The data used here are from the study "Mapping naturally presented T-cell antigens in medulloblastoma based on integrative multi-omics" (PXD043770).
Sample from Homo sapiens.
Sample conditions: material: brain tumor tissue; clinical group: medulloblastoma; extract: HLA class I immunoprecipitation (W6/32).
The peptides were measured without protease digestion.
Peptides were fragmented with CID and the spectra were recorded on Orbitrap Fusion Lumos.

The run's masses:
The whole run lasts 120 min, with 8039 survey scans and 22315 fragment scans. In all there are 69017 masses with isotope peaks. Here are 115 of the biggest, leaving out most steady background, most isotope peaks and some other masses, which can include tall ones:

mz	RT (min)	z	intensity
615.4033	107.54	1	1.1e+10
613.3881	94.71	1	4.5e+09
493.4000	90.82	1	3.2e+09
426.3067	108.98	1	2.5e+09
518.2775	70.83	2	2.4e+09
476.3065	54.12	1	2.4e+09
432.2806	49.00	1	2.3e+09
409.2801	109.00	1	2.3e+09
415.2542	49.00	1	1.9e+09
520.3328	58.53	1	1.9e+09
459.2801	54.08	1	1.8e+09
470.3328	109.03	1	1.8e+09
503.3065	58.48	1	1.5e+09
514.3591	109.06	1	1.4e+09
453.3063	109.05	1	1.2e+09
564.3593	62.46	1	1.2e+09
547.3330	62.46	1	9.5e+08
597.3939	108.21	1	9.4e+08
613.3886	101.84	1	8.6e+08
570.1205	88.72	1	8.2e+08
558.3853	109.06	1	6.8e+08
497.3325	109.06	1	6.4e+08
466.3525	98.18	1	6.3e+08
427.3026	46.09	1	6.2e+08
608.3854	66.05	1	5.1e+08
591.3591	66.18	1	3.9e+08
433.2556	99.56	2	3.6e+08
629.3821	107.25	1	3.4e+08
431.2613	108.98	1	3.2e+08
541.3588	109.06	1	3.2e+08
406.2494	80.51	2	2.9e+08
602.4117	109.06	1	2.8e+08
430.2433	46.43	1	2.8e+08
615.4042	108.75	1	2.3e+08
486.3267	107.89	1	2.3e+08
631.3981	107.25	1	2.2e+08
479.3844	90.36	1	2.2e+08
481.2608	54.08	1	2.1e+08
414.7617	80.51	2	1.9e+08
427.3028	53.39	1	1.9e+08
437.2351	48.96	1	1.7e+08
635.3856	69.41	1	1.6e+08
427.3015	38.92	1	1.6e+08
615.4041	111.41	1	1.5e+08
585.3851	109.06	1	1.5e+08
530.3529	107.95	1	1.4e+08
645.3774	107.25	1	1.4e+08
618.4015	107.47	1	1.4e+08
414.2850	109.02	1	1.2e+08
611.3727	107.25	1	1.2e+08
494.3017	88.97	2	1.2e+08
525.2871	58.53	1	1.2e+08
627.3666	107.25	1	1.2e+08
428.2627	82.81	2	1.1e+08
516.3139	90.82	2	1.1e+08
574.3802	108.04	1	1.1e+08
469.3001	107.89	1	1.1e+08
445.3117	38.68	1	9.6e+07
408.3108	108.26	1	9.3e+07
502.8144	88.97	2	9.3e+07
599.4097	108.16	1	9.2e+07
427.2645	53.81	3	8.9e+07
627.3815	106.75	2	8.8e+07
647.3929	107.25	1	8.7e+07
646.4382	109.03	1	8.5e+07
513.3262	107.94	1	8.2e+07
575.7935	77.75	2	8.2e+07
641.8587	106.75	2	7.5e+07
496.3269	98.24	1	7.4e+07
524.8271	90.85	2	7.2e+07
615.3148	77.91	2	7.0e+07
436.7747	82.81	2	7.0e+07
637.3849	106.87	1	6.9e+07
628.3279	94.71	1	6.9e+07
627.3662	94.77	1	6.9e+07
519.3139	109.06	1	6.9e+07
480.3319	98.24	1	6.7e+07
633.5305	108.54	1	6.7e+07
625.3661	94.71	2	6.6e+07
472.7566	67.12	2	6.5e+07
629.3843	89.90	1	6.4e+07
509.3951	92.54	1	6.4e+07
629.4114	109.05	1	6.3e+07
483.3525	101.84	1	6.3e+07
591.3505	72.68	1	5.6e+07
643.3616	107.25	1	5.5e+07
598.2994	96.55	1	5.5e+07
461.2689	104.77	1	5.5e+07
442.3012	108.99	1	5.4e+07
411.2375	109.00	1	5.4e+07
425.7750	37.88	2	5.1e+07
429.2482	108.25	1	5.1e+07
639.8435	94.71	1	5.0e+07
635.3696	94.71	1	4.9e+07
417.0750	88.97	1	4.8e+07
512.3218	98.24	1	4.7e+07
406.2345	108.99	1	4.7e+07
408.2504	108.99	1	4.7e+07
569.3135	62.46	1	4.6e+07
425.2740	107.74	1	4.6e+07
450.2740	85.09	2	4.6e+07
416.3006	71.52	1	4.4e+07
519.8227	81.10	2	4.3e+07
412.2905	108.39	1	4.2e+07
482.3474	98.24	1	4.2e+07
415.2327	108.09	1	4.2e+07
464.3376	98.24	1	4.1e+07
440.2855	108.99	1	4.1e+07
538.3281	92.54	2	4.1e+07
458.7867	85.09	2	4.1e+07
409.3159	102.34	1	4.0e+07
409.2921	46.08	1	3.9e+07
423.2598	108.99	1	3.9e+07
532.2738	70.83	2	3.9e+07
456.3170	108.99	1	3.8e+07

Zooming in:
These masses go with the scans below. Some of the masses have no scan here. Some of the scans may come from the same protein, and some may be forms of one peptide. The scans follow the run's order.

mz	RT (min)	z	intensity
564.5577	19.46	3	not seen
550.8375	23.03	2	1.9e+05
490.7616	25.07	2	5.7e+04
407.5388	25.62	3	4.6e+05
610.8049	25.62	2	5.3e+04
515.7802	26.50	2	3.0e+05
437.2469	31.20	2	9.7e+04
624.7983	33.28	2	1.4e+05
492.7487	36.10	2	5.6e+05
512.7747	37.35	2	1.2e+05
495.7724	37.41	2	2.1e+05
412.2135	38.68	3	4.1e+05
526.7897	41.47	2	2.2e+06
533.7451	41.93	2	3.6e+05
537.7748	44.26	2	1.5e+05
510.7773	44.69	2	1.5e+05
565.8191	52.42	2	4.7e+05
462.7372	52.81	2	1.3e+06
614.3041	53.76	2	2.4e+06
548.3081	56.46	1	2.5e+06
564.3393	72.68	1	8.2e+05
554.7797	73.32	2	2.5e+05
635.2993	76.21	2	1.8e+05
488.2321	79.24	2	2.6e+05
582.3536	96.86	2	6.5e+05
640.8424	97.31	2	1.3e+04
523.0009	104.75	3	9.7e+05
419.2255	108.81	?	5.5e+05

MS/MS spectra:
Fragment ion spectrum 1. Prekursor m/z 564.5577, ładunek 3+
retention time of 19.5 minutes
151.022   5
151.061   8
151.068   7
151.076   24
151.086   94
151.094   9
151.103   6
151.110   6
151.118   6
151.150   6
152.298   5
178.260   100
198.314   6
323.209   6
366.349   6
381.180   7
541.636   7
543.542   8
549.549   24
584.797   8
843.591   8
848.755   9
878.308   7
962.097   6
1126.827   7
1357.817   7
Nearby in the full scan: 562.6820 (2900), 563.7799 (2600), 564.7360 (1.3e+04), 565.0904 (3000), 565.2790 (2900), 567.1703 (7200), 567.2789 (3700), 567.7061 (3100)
Shortlist: no confident match

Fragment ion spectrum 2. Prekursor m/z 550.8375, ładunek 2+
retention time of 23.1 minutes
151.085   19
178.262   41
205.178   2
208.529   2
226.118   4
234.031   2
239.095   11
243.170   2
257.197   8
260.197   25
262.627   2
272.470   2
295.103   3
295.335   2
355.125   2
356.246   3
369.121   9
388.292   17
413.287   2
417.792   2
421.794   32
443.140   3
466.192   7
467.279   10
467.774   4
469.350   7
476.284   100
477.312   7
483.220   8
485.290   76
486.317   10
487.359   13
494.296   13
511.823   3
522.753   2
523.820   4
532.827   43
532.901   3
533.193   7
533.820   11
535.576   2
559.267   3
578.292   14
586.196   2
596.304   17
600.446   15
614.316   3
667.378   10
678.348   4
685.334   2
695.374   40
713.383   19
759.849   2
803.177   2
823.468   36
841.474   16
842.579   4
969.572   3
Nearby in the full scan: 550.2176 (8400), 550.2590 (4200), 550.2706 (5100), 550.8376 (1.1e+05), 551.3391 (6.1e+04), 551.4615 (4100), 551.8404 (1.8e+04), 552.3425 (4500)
Shortlist:
#1 EENKLVKKI, 0.99
From: Septin-7 (SEPTIN7, Q16181)
Peak identities: 260.197 [y2]; 388.292 [y3]; 487.359 [y4]; 600.446 [y5]; 842.579 [y7]; 421.794 [y7 2+]; 486.317 [y8 2+]; 614.316 [b5]; 713.383 [b6]; 841.474 [b7]; 969.572 [b8]; 485.290 [b8 2+]; 243.170 [y2-NH3]; 469.350 [y4-H2O]; 477.312 [y8-H2O 2+]; 355.125 [b3-H2O]; 483.220 [b4-H2O]; 596.304 [b5-H2O]; 695.374 [b6-H2O]; 823.468 [b7-H2O]; 476.284 [b8-H2O 2+]; 257.197 [int. KK]

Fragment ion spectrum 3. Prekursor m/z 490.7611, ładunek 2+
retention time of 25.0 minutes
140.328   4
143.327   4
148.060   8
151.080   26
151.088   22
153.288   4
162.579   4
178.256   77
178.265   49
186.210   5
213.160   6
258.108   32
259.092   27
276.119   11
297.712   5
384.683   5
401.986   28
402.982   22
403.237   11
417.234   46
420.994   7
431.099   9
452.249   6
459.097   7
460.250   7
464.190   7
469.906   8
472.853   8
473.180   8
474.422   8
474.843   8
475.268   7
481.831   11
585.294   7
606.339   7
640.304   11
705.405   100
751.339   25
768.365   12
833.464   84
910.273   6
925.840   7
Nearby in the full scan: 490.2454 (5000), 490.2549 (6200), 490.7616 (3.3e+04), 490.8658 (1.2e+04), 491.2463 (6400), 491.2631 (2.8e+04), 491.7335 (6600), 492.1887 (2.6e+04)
Shortlist:
#1 VLQGHAVQE, 0.98
From: Alpha-1-antiproteinase (SERPINA1, P34955, Bos taurus), a common contaminant
Peak identities: 148.060 [y1]; 276.119 [y2]; 640.304 [y6]; 768.365 [y7]; 384.683 [y7 2+]; 213.160 [b2]; 606.339 [b6]; 705.405 [b7]; 833.464 [b8]; 417.234 [b8 2+]; 258.108 [y2-H2O]; 259.092 [y2-NH3]; 751.339 [y7-NH3]

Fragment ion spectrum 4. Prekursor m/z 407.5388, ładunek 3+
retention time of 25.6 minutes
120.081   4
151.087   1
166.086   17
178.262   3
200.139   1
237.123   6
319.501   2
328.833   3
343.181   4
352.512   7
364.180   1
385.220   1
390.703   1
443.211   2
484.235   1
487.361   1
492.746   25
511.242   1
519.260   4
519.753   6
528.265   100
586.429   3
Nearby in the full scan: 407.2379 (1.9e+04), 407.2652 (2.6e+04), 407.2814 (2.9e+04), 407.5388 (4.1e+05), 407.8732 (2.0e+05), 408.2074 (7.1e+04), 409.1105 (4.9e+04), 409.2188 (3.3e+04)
Shortlist:
#1 AERDGKNNVAF, 0.90
From: Coatomer subunit beta' (COPB2, P35606)
Peak identities: 166.086 [y1]; 237.123 [y2]; 443.211 [b8 2+]; 492.746 [b9 2+]; 528.265 [b10 2+]; 484.235 [b9-NH3 2+]; 519.260 [b10-H2O 2+]; 519.753 [b10-NH3 2+]; 120.081 [immonium F]

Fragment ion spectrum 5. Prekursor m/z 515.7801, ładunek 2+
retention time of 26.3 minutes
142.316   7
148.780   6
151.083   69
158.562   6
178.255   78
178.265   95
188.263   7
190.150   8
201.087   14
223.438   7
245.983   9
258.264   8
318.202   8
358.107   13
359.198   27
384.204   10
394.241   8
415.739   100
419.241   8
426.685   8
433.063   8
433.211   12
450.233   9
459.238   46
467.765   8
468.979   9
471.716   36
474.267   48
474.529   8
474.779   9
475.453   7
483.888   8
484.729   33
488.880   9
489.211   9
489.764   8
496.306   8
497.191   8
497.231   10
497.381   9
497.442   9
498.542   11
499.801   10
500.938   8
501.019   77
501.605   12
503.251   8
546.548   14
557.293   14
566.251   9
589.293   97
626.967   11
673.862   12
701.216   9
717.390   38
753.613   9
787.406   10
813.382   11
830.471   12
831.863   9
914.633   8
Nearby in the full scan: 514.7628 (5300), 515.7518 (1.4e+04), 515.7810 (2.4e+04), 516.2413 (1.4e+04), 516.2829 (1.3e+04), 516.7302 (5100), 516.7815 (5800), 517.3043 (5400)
Shortlist:
#1 AEIKDGERL, 0.99
From: Coatomer subunit beta' (COPB2, P35606)
Peak identities: 474.267 [y4]; 589.293 [y5]; 717.390 [y6]; 359.198 [y6 2+]; 830.471 [y7]; 415.739 [y7 2+]; 201.087 [b2]; 557.293 [b5]; 450.233 [b8 2+]

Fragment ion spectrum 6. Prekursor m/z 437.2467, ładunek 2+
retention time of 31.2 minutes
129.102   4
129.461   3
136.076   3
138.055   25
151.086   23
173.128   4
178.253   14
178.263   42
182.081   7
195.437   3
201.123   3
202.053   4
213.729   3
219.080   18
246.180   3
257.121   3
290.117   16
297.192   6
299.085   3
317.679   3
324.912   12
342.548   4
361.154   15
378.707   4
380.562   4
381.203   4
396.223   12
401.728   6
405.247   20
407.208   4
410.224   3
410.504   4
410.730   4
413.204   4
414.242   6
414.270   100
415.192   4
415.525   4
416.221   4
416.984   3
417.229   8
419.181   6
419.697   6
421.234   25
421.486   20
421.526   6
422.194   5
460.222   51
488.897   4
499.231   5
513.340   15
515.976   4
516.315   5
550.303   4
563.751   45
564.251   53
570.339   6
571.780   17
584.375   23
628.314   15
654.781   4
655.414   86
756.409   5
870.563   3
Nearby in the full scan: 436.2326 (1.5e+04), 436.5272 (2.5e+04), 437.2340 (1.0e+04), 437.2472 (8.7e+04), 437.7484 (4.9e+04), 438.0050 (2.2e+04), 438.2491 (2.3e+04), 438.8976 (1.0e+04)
Shortlist:
#1 AM[+15.9949]AAVPAKV, 0.99
From: Protein diaphanous homolog 1 (DIAPH1, O60610)
Peak identities: 246.180 [y2]; 414.270 [y4]; 513.340 [y5]; 584.375 [y6]; 655.414 [y7]; 401.728 [y8 2+]; 219.080 [b2]; 290.117 [b3]; 361.154 [b4]; 460.222 [b5]; 628.314 [b7]; 756.409 [b8]; 378.707 [b8 2+]; 396.223 [b5-CH4SO]; 405.247 [precursor-CH4SO 2+]; 297.192 [int. PAK]

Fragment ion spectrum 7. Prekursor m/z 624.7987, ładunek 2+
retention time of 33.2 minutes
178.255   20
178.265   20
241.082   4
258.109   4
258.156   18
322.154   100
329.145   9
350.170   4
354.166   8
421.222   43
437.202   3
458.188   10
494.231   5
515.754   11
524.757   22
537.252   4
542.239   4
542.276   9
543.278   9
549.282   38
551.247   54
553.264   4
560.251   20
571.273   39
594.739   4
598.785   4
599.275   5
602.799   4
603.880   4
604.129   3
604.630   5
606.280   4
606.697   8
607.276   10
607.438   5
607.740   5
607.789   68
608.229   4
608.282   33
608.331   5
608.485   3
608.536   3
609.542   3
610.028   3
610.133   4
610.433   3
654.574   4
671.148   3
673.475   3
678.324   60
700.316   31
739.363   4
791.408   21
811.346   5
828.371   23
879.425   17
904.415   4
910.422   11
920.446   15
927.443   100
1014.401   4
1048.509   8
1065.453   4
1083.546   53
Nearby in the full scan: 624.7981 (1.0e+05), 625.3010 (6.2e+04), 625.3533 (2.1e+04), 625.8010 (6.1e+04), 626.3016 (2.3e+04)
Shortlist:
#1 AEQELEQVRM[+15.9949], 0.99
From: Stromal interaction molecule 2 (STIM2, Q9P246)
Peak identities: 322.154 [y2]; 421.222 [y3]; 549.282 [y4]; 678.324 [y5]; 791.408 [y6]; 920.446 [y7]; 1048.509 [y8]; 524.757 [y8 2+]; 329.145 [b3]; 458.188 [b4]; 571.273 [b5]; 700.316 [b6]; 828.371 [b7]; 927.443 [b8]; 1083.546 [b9]; 542.276 [b9 2+]; 258.156 [y2-CH4SO]; 515.754 [y8-H2O 2+]; 553.264 [b5-H2O]; 811.346 [b7-NH3]; 910.422 [b8-NH3]; 543.278 [a5]; 258.109 [int. EQ]

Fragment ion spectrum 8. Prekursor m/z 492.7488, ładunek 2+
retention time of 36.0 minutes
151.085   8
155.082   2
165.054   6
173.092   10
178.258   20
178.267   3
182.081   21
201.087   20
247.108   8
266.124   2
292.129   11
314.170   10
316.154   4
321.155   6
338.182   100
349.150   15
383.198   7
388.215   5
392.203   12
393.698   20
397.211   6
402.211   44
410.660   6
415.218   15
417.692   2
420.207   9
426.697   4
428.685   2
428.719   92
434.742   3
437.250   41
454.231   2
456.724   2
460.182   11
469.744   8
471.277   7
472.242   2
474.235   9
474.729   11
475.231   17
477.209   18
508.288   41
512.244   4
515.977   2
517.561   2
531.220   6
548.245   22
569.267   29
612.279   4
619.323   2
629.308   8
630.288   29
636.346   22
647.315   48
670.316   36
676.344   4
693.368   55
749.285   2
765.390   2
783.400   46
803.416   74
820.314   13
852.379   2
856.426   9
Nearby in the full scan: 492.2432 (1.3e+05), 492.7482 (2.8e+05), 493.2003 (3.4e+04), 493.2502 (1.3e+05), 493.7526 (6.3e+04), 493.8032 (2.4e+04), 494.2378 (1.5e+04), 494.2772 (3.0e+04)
Shortlist:
#1 GAYGQAVRY, 0.99
From: Vacuolar protein sorting-associated protein 51 homolog (VPS51, Q9UID3)
Peak identities: 182.081 [y1]; 338.182 [y2]; 437.250 [y3]; 508.288 [y4]; 636.346 [y5]; 693.368 [y6]; 856.426 [y7]; 428.719 [y7 2+]; 292.129 [b3]; 349.150 [b4]; 477.209 [b5]; 548.245 [b6]; 647.315 [b7]; 803.416 [b8]; 402.211 [b8 2+]; 321.155 [y2-NH3]; 619.323 [y5-NH3]; 676.344 [y6-NH3]; 420.207 [y7-NH3 2+]; 460.182 [b5-NH3]; 531.220 [b6-NH3]; 629.308 [b7-H2O]; 630.288 [b7-NH3]; 393.698 [b8-NH3 2+]
Probable second peptide in the scan: AELTGDHQL (2+, m/z 492.24): 201.087 [b2]; 314.170 [b3]; 415.218 [b4]; 472.242 [b5]; 512.244 [y4]; 569.267 [y5]; 670.316 [y6]; 783.400 [y7]; 852.379 [b8]

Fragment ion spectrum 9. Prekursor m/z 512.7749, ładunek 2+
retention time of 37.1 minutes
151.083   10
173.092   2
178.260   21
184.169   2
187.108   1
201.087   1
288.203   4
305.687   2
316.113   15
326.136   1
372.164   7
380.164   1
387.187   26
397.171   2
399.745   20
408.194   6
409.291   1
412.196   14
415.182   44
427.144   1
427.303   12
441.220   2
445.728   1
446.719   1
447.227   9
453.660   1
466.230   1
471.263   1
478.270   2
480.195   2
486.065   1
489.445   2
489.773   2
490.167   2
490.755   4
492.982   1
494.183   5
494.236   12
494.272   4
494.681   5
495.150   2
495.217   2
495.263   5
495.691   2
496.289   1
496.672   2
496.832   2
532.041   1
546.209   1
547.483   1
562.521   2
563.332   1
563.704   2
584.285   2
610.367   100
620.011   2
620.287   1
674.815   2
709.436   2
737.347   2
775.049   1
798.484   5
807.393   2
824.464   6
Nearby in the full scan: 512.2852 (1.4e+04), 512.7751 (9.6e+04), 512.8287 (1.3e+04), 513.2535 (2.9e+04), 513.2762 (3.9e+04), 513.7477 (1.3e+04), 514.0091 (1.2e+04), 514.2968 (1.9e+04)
Shortlist:
#1 AEDVPPQRL, 0.99
From: Tumor necrosis factor alpha-induced protein 2 (TNFAIP2, Q03169)
Peak identities: 288.203 [y2]; 610.367 [y5]; 305.687 [y5 2+]; 709.436 [y6]; 824.464 [y7]; 201.087 [b2]; 316.113 [b3]; 415.182 [b4]; 737.347 [b7]; 447.227 [b8 2+]; 496.289 [y4-NH3]; 397.171 [b4-H2O]; 173.092 [a2]; 387.187 [a4]

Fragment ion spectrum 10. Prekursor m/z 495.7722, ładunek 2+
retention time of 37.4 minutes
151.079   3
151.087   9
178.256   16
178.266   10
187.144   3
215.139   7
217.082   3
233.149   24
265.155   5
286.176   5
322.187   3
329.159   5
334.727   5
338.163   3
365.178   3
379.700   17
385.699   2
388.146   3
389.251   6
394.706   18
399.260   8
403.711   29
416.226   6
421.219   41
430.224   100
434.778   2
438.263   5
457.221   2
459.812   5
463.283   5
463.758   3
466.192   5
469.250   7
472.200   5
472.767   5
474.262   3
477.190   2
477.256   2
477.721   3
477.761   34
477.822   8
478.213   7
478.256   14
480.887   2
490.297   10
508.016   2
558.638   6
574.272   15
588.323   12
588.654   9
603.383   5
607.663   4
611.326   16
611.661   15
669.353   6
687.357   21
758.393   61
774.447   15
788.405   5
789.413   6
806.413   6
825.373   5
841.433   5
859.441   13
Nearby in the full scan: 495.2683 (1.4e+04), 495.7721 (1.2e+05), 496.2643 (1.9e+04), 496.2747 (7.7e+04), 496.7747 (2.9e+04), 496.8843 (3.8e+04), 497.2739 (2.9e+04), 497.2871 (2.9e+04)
Shortlist:
#1 ALHDHLATI, 0.99
From: Guanylate cyclase soluble subunit beta-1 (GUCY1B1, Q02153)
Peak identities: 233.149 [y2]; 669.353 [y6]; 806.413 [y7]; 403.711 [y7 2+]; 322.187 [b3]; 574.272 [b5]; 687.357 [b6]; 758.393 [b7]; 379.700 [b7 2+]; 859.441 [b8]; 430.224 [b8 2+]; 215.139 [y2-H2O]; 286.176 [y3-H2O]; 399.260 [y4-H2O]; 788.405 [y7-H2O]; 394.706 [y7-H2O 2+]; 841.433 [b8-H2O]; 421.219 [b8-H2O 2+]
Probable second peptide in the scan: SEGNITTRI (2+, m/z 495.76): 217.082 [b2]; 388.146 [b4]; 389.251 [y3]; 490.297 [y4]; 603.383 [y5]; 774.447 [y7]

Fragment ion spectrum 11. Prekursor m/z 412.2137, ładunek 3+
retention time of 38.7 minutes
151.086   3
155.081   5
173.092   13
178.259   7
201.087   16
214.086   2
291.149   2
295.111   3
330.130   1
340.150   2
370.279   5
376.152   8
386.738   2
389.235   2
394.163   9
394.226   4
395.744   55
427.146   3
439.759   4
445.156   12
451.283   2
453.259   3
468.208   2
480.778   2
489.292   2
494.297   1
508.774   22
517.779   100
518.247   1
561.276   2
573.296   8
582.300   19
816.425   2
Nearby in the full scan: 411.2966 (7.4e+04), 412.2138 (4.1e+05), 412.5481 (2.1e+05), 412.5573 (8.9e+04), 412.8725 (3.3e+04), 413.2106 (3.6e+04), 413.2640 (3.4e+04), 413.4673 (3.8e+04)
Shortlist:
#1 AEEDPAKFKSI, 0.99
From: Phosphatidylinositol transfer protein alpha isoform (PITPNA, Q00169)
Peak identities: 494.297 [y4]; 395.744 [y7 2+]; 453.259 [y8 2+]; 517.779 [y9 2+]; 582.300 [y10 2+]; 201.087 [b2]; 330.130 [b3]; 445.156 [b4]; 386.738 [y7-H2O 2+]; 508.774 [y9-H2O 2+]; 573.296 [y10-H2O 2+]; 427.146 [b4-H2O]; 173.092 [a2]

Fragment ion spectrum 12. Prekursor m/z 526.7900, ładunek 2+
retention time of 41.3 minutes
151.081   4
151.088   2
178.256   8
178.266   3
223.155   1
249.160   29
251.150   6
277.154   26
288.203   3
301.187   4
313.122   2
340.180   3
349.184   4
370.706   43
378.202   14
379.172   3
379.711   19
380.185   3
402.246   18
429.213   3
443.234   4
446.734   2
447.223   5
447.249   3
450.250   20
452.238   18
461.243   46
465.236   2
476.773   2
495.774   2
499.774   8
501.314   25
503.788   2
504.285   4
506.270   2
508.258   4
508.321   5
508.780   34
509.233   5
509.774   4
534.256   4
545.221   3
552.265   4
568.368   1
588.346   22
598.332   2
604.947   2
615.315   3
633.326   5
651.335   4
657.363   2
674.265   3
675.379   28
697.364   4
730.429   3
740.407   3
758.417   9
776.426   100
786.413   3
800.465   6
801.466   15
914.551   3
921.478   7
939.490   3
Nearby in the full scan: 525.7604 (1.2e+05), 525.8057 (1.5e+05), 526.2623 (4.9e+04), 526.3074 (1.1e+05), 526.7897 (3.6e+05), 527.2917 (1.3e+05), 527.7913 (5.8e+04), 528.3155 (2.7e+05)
Shortlist:
#1 IYTSSVNRL, 0.99
From: Coatomer subunit beta' (COPB2, P35606)
Peak identities: 288.203 [y2]; 402.246 [y3]; 501.314 [y4]; 588.346 [y5]; 675.379 [y6]; 776.426 [y7]; 939.490 [y8]; 277.154 [b2]; 378.202 [b3]; 465.236 [b4]; 552.265 [b5]; 651.335 [b6]; 921.478 [b8]; 461.243 [b8 2+]; 657.363 [y6-H2O]; 758.417 [y7-H2O]; 379.711 [y7-H2O 2+]; 447.223 [b4-H2O]; 534.256 [b5-H2O]; 633.326 [b6-H2O]; 452.238 [b8-H2O 2+]; 249.160 [a2]

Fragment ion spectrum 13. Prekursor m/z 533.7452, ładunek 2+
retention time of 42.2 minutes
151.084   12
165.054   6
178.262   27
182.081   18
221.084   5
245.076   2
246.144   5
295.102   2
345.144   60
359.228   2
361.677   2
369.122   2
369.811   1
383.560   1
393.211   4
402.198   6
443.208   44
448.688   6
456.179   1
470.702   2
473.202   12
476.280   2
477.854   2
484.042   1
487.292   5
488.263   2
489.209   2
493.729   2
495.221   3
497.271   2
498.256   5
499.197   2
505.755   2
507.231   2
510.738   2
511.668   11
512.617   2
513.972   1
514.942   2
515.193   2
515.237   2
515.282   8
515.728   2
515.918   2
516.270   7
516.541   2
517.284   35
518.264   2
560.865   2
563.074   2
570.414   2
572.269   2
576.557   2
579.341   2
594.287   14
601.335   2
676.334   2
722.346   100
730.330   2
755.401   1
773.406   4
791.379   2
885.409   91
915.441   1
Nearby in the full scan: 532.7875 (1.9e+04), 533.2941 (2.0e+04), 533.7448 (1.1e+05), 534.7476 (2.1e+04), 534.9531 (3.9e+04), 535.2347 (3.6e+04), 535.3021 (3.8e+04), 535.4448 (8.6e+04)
Shortlist:
#1 HEVEVQYY, 0.99
From: Stromal interaction molecule 2 (STIM2, Q9P246) (or a close relative)
Peak identities: 182.081 [y1]; 345.144 [y2]; 473.202 [y3]; 572.269 [y4]; 495.221 [b4]; 594.287 [b5]; 722.346 [b6]; 361.677 [b6 2+]; 885.409 [b7]; 443.208 [b7 2+]; 456.179 [y3-NH3]

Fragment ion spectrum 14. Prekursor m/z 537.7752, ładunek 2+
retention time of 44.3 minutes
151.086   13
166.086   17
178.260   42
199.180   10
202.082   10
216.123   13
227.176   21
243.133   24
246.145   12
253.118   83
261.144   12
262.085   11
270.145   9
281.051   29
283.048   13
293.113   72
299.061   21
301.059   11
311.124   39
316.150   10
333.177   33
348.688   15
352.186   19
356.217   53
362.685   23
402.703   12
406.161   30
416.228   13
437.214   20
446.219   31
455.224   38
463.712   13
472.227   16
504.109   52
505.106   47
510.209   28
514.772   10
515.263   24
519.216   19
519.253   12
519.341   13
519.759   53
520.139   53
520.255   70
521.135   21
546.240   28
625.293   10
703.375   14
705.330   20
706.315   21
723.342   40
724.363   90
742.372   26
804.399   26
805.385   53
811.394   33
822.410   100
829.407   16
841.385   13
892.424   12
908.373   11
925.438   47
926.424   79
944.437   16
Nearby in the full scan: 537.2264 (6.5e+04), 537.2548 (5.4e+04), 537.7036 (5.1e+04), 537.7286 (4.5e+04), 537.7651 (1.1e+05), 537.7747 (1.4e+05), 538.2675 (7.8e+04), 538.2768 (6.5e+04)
Shortlist:
#1 EEIRDVSNL, 0.99
From: Integral membrane protein 2A (ITM2A, O43736)
Peak identities: 246.145 [y2]; 333.177 [y3]; 703.375 [y6]; 352.186 [y6 2+]; 742.372 [b6]; 829.407 [b7]; 472.227 [b8 2+]; 316.150 [y3-NH3]; 625.293 [b5-H2O]; 724.363 [b6-H2O]; 362.685 [b6-H2O 2+]; 811.394 [b7-H2O]; 925.438 [b8-H2O]; 926.424 [b8-NH3]; 463.712 [b8-NH3 2+]

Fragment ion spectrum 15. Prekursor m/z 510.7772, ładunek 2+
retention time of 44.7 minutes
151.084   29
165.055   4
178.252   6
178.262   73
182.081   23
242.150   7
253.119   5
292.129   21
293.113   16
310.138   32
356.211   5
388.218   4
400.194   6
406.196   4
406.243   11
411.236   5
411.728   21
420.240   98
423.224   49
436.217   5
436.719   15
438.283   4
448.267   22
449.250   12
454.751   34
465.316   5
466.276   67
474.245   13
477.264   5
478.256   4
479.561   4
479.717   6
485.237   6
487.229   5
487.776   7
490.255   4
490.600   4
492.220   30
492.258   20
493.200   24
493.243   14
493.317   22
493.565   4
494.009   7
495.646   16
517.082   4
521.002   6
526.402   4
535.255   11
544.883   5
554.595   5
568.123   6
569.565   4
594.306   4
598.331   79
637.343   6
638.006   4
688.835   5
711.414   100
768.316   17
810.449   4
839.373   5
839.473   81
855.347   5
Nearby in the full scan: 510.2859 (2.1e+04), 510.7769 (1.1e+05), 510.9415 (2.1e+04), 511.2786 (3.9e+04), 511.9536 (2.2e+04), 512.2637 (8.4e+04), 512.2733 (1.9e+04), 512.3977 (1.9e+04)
Shortlist:
#1 NERVVIQY, 0.95
From: Receptor-type tyrosine-protein phosphatase gamma (PTPRG, P23470)
Peak identities: 182.081 [y1]; 310.138 [y2]; 423.224 [y3]; 400.194 [b3]; 598.331 [b5]; 711.414 [b6]; 356.211 [b6 2+]; 839.473 [b7]; 420.240 [b7 2+]; 292.129 [y2-H2O]; 293.113 [y2-NH3]; 406.196 [y3-NH3]; 411.236 [b7-H2O 2+]; 411.728 [b7-NH3 2+]; 242.150 [int. IQ]

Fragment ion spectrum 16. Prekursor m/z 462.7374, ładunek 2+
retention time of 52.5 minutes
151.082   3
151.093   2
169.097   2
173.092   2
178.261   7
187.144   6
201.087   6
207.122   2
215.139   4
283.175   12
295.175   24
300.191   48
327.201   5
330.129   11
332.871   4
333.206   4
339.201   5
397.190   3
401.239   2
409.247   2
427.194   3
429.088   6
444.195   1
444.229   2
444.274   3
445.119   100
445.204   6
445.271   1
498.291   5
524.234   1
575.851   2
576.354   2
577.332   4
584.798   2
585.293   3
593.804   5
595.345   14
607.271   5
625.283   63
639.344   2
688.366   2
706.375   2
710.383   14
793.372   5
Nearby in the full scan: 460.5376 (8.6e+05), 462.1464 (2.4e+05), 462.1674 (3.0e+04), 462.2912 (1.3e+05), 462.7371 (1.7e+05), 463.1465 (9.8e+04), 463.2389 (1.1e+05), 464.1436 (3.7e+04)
Shortlist:
#1 AEEPPTPAL, 0.99
From: Pleckstrin homology domain-containing family O member 1 (PLEKHO1, Q53GL0)
Peak identities: 300.191 [y3]; 401.239 [y4]; 498.291 [y5]; 595.345 [y6]; 201.087 [b2]; 330.129 [b3]; 524.234 [b5]; 625.283 [b6]; 793.372 [b8]; 577.332 [y6-H2O]; 706.375 [y7-H2O]; 607.271 [b6-H2O]; 173.092 [a2]; 169.097 [int. PA]

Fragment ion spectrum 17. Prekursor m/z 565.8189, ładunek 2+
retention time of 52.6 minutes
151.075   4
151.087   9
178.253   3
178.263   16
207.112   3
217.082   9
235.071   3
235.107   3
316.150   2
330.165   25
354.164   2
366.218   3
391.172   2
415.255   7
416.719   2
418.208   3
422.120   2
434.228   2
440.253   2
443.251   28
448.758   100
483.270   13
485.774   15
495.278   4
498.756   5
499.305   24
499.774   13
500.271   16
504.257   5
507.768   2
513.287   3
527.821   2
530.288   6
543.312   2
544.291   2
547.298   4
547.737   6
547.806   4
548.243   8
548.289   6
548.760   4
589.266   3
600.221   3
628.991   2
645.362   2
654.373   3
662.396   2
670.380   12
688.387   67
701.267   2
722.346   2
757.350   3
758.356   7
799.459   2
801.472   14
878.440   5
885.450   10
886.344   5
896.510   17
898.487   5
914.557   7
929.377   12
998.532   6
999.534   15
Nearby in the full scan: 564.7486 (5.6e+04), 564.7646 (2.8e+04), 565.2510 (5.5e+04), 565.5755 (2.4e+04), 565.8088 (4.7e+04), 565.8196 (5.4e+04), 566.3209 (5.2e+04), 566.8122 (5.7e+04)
Shortlist:
#1 SEILPTKETL, 0.99
From: Transcriptional regulator Kaiso (ZBTB33, Q86T24)
Peak identities: 688.387 [y6]; 801.472 [y7]; 914.557 [y8]; 217.082 [b2]; 330.165 [b3]; 443.251 [b4]; 898.487 [b8]; 999.534 [b9]; 500.271 [b9 2+]; 670.380 [y6-H2O]; 415.255 [a4]

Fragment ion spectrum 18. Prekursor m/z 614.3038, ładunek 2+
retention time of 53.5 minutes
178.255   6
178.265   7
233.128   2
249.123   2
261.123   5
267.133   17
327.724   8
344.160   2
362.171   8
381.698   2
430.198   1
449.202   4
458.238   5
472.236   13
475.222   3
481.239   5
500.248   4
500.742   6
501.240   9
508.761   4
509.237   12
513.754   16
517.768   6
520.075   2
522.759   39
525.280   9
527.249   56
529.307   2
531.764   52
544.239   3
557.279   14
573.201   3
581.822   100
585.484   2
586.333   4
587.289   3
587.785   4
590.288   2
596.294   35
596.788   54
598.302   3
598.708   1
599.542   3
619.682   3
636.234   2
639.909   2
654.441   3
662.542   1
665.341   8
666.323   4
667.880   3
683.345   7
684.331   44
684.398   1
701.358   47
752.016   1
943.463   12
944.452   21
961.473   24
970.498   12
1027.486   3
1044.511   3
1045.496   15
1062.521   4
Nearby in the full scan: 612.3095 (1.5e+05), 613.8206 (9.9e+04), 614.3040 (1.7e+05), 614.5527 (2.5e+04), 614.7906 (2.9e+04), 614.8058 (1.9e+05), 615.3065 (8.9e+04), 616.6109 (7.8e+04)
Shortlist:
#1 QESRISPYTF, 0.99
From: Guanylate cyclase soluble subunit beta-1 (GUCY1B1, Q02153)
Peak identities: 267.133 [y2]; 430.198 [y3]; 527.249 [y4]; 970.498 [y8]; 501.240 [b4]; 701.358 [b6]; 961.473 [b8]; 481.239 [b8 2+]; 1062.521 [b9]; 531.764 [b9 2+]; 249.123 [y2-H2O]; 509.237 [y4-H2O]; 683.345 [b6-H2O]; 684.331 [b6-NH3]; 943.463 [b8-H2O]; 944.452 [b8-NH3]; 472.236 [b8-H2O 2+]; 1044.511 [b9-H2O]; 1045.496 [b9-NH3]; 522.759 [b9-H2O 2+]; 233.128 [int. PY-CO]; 261.123 [int. PY]; 344.160 [int. PYT-H2O]; 362.171 [int. PYT]; 449.202 [int. SPYT]

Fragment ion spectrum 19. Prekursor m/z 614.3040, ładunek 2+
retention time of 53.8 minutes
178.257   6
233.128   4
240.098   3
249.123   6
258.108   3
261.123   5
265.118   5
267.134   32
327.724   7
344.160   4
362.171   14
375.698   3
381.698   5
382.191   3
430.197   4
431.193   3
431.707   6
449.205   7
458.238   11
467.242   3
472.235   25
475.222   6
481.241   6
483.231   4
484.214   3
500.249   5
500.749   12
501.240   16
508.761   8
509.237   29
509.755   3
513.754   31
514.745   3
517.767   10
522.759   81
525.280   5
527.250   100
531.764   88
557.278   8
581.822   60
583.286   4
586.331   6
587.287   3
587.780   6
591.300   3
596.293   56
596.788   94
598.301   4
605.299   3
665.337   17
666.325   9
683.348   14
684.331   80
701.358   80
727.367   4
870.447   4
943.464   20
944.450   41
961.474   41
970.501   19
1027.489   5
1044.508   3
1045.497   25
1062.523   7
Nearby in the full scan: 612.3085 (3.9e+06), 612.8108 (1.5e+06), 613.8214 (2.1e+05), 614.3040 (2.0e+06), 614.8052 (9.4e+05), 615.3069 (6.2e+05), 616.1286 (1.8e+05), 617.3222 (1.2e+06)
Same precursor as scan 18 and at about the same time. Shared peaks include that scan's b8, b8 2+, b9, b9 2+, y2, y3, y4 and y8.
Shortlist:
#1 QESRISPYTF, 0.99
From: Guanylate cyclase soluble subunit beta-1 (GUCY1B1, Q02153)
Peak identities: 267.134 [y2]; 430.197 [y3]; 527.250 [y4]; 727.367 [y6]; 970.501 [y8]; 258.108 [b2]; 501.240 [b4]; 701.358 [b6]; 961.474 [b8]; 481.241 [b8 2+]; 1062.523 [b9]; 531.764 [b9 2+]; 249.123 [y2-H2O]; 509.237 [y4-H2O]; 240.098 [b2-H2O]; 483.231 [b4-H2O]; 484.214 [b4-NH3]; 683.348 [b6-H2O]; 684.331 [b6-NH3]; 943.464 [b8-H2O]; 944.450 [b8-NH3]; 472.235 [b8-H2O 2+]; 1044.508 [b9-H2O]; 1045.497 [b9-NH3]; 522.759 [b9-H2O 2+]; 605.299 [precursor-H2O 2+]; 233.128 [int. PY-CO]; 261.123 [int. PY]; 265.118 [int. YT]; 344.160 [int. PYT-H2O]; 362.171 [int. PYT]; 449.205 [int. SPYT]

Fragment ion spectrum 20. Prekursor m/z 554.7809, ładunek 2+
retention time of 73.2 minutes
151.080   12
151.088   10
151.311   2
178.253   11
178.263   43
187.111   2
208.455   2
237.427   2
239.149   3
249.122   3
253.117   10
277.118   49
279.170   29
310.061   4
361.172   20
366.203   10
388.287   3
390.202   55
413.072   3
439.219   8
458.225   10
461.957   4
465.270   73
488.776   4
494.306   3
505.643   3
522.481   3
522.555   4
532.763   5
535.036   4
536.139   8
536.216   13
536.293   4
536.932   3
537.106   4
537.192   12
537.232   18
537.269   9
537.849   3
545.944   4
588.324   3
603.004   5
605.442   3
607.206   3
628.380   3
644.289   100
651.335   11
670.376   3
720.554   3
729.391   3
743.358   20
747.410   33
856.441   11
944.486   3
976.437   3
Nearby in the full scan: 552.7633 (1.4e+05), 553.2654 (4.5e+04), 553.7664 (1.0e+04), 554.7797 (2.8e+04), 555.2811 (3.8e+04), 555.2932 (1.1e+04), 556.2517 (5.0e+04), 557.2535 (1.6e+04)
Shortlist:
#1 SEIQGEVLSF, 0.90
From: BAG family molecular chaperone regulator 5 (BAG5, Q9UL15)
Peak identities: 253.117 [y2]; 366.203 [y3]; 465.270 [y4]; 651.335 [y6]; 458.225 [b4]; 644.289 [b6]; 743.358 [b7]; 856.441 [b8]

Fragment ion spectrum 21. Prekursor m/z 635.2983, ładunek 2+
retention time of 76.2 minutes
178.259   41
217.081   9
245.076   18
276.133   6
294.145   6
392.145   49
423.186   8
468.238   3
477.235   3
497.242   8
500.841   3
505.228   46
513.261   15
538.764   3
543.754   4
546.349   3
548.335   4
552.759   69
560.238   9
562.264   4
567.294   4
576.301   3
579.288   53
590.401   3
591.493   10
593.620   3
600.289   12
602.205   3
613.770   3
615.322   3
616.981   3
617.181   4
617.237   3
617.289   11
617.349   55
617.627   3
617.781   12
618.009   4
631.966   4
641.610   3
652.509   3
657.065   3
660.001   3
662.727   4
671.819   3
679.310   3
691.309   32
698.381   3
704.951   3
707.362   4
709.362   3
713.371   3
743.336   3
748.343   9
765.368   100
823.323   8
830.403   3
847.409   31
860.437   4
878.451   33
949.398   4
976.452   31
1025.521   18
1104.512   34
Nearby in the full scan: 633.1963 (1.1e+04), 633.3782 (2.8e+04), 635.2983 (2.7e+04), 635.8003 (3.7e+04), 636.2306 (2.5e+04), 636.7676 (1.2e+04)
Shortlist:
#1 DEFLWREQF, 0.99
From: F-box/WD repeat-containing protein 5 (FBXW5, Q969U6)
Peak identities: 294.145 [y2]; 423.186 [y3]; 579.288 [y4]; 765.368 [y5]; 878.451 [y6]; 1025.521 [y7]; 513.261 [y7 2+]; 245.076 [b2]; 392.145 [b3]; 505.228 [b4]; 691.309 [b5]; 847.409 [b6]; 976.452 [b7]; 1104.512 [b8]; 552.759 [b8 2+]; 276.133 [y2-H2O]; 562.264 [y4-NH3]; 748.343 [y5-NH3]; 860.437 [y6-H2O]; 543.754 [b8-H2O 2+]; 217.081 [a2]; 477.235 [a4]; 600.289 [int. WREQ]

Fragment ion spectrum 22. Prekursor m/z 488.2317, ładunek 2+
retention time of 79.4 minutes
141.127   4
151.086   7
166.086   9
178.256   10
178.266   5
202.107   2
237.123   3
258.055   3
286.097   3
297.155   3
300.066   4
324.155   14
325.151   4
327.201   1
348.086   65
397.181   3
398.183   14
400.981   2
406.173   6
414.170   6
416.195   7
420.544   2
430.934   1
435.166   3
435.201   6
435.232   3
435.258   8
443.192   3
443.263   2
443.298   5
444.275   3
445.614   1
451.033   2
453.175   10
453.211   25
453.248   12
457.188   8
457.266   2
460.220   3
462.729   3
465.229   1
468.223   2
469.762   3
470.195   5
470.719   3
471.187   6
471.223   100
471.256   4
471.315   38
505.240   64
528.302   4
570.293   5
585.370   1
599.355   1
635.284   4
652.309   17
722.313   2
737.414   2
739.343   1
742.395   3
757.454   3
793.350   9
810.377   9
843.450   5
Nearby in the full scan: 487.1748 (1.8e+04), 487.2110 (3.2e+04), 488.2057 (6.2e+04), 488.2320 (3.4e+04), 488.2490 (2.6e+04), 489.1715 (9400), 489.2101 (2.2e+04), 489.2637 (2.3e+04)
Shortlist:
#1 AYGNVFSAF, 0.99
From: WD repeat-containing protein 36 (WDR36, Q8NI36)
Peak identities: 166.086 [y1]; 237.123 [y2]; 324.155 [y3]; 471.223 [y4]; 570.293 [y5]; 406.173 [b4]; 505.240 [b5]; 652.309 [b6]; 739.343 [b7]; 810.377 [b8]; 453.211 [y4-H2O]; 635.284 [b6-NH3]; 722.313 [b7-NH3]; 793.350 [b8-NH3]

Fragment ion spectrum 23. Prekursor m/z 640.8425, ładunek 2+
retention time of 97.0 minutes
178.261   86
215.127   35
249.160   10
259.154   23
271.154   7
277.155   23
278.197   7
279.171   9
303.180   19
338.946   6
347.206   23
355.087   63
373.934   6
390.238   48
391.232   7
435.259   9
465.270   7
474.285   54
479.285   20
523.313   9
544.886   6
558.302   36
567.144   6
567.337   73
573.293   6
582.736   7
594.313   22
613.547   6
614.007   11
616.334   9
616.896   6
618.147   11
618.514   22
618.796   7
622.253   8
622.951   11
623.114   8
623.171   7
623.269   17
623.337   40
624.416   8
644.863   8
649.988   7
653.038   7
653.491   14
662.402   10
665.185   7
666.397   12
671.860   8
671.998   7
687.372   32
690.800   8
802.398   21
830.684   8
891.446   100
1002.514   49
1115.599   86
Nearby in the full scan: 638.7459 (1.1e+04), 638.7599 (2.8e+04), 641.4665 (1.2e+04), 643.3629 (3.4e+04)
Shortlist:
#1 IYLPEADSILF, 0.99
From: Guanylate cyclase soluble subunit beta-1 (GUCY1B1, Q02153)
Peak identities: 279.171 [y2]; 479.285 [y4]; 594.313 [y5]; 891.446 [y8]; 277.155 [b2]; 390.238 [b3]; 616.334 [b5]; 687.372 [b6]; 802.398 [b7]; 1002.514 [b9]; 1115.599 [b10]; 249.160 [a2]

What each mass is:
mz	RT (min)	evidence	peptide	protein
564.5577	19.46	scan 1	unassigned	-
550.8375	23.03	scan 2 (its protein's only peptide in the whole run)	EENKLVKKI	SEPTIN7 (rests on one peptide)
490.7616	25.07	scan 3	VLQGHAVQE	SERPINA1 of Bos taurus, a contaminant
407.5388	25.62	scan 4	AERDGKNNVAF	COPB2
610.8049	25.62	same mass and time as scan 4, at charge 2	AERDGKNNVAF	COPB2
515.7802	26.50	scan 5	AEIKDGERL	COPB2
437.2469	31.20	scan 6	AM[+15.9949]AAVPAKV	DIAPH1
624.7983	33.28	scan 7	AEQELEQVRM[+15.9949]	STIM2
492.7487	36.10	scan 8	GAYGQAVRY	VPS51
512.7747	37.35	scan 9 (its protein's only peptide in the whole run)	AEDVPPQRL	TNFAIP2 (rests on one peptide)
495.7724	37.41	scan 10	ALHDHLATI	GUCY1B1
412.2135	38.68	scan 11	AEEDPAKFKSI	PITPNA
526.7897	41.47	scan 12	IYTSSVNRL	COPB2
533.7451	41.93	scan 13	HEVEVQYY	STIM2 (or a close relative)
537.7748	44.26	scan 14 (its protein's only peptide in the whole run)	EEIRDVSNL	ITM2A (rests on one peptide)
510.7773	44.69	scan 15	NERVVIQY	PTPRG
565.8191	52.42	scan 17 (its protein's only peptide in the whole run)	SEILPTKETL	ZBTB33 (rests on one peptide)
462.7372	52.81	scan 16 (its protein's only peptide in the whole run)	AEEPPTPAL	PLEKHO1 (rests on one peptide)
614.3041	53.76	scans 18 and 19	QESRISPYTF	GUCY1B1
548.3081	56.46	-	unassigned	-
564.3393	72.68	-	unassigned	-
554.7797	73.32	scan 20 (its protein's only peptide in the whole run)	SEIQGEVLSF	BAG5 (rests on one peptide)
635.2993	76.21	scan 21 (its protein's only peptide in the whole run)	DEFLWREQF	FBXW5 (rests on one peptide)
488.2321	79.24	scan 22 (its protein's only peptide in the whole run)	AYGNVFSAF	WDR36 (rests on one peptide)
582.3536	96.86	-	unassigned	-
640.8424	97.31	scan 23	IYLPEADSILF	GUCY1B1
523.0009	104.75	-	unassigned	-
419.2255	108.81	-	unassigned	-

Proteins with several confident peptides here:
- Scans 4, 5 and 12: 3 peptides of Coatomer subunit beta' (COPB2, P35606). These scans cover residues 333-341, 535-543 and 719-729 of its 906 residues.
- Scans 7 and 13: 2 peptides of Stromal interaction molecule 2 (STIM2, Q9P246). These scans cover residues 321-330 and 359-366 of its 746 residues. 1 of the peptides could also come from a close relative.
- Scans 10, 18, 19 and 23: 3 peptides of Guanylate cyclase soluble subunit beta-1 (GUCY1B1, Q02153). These scans cover residues 103-111, 204-213 and 311-321 of its 619 residues.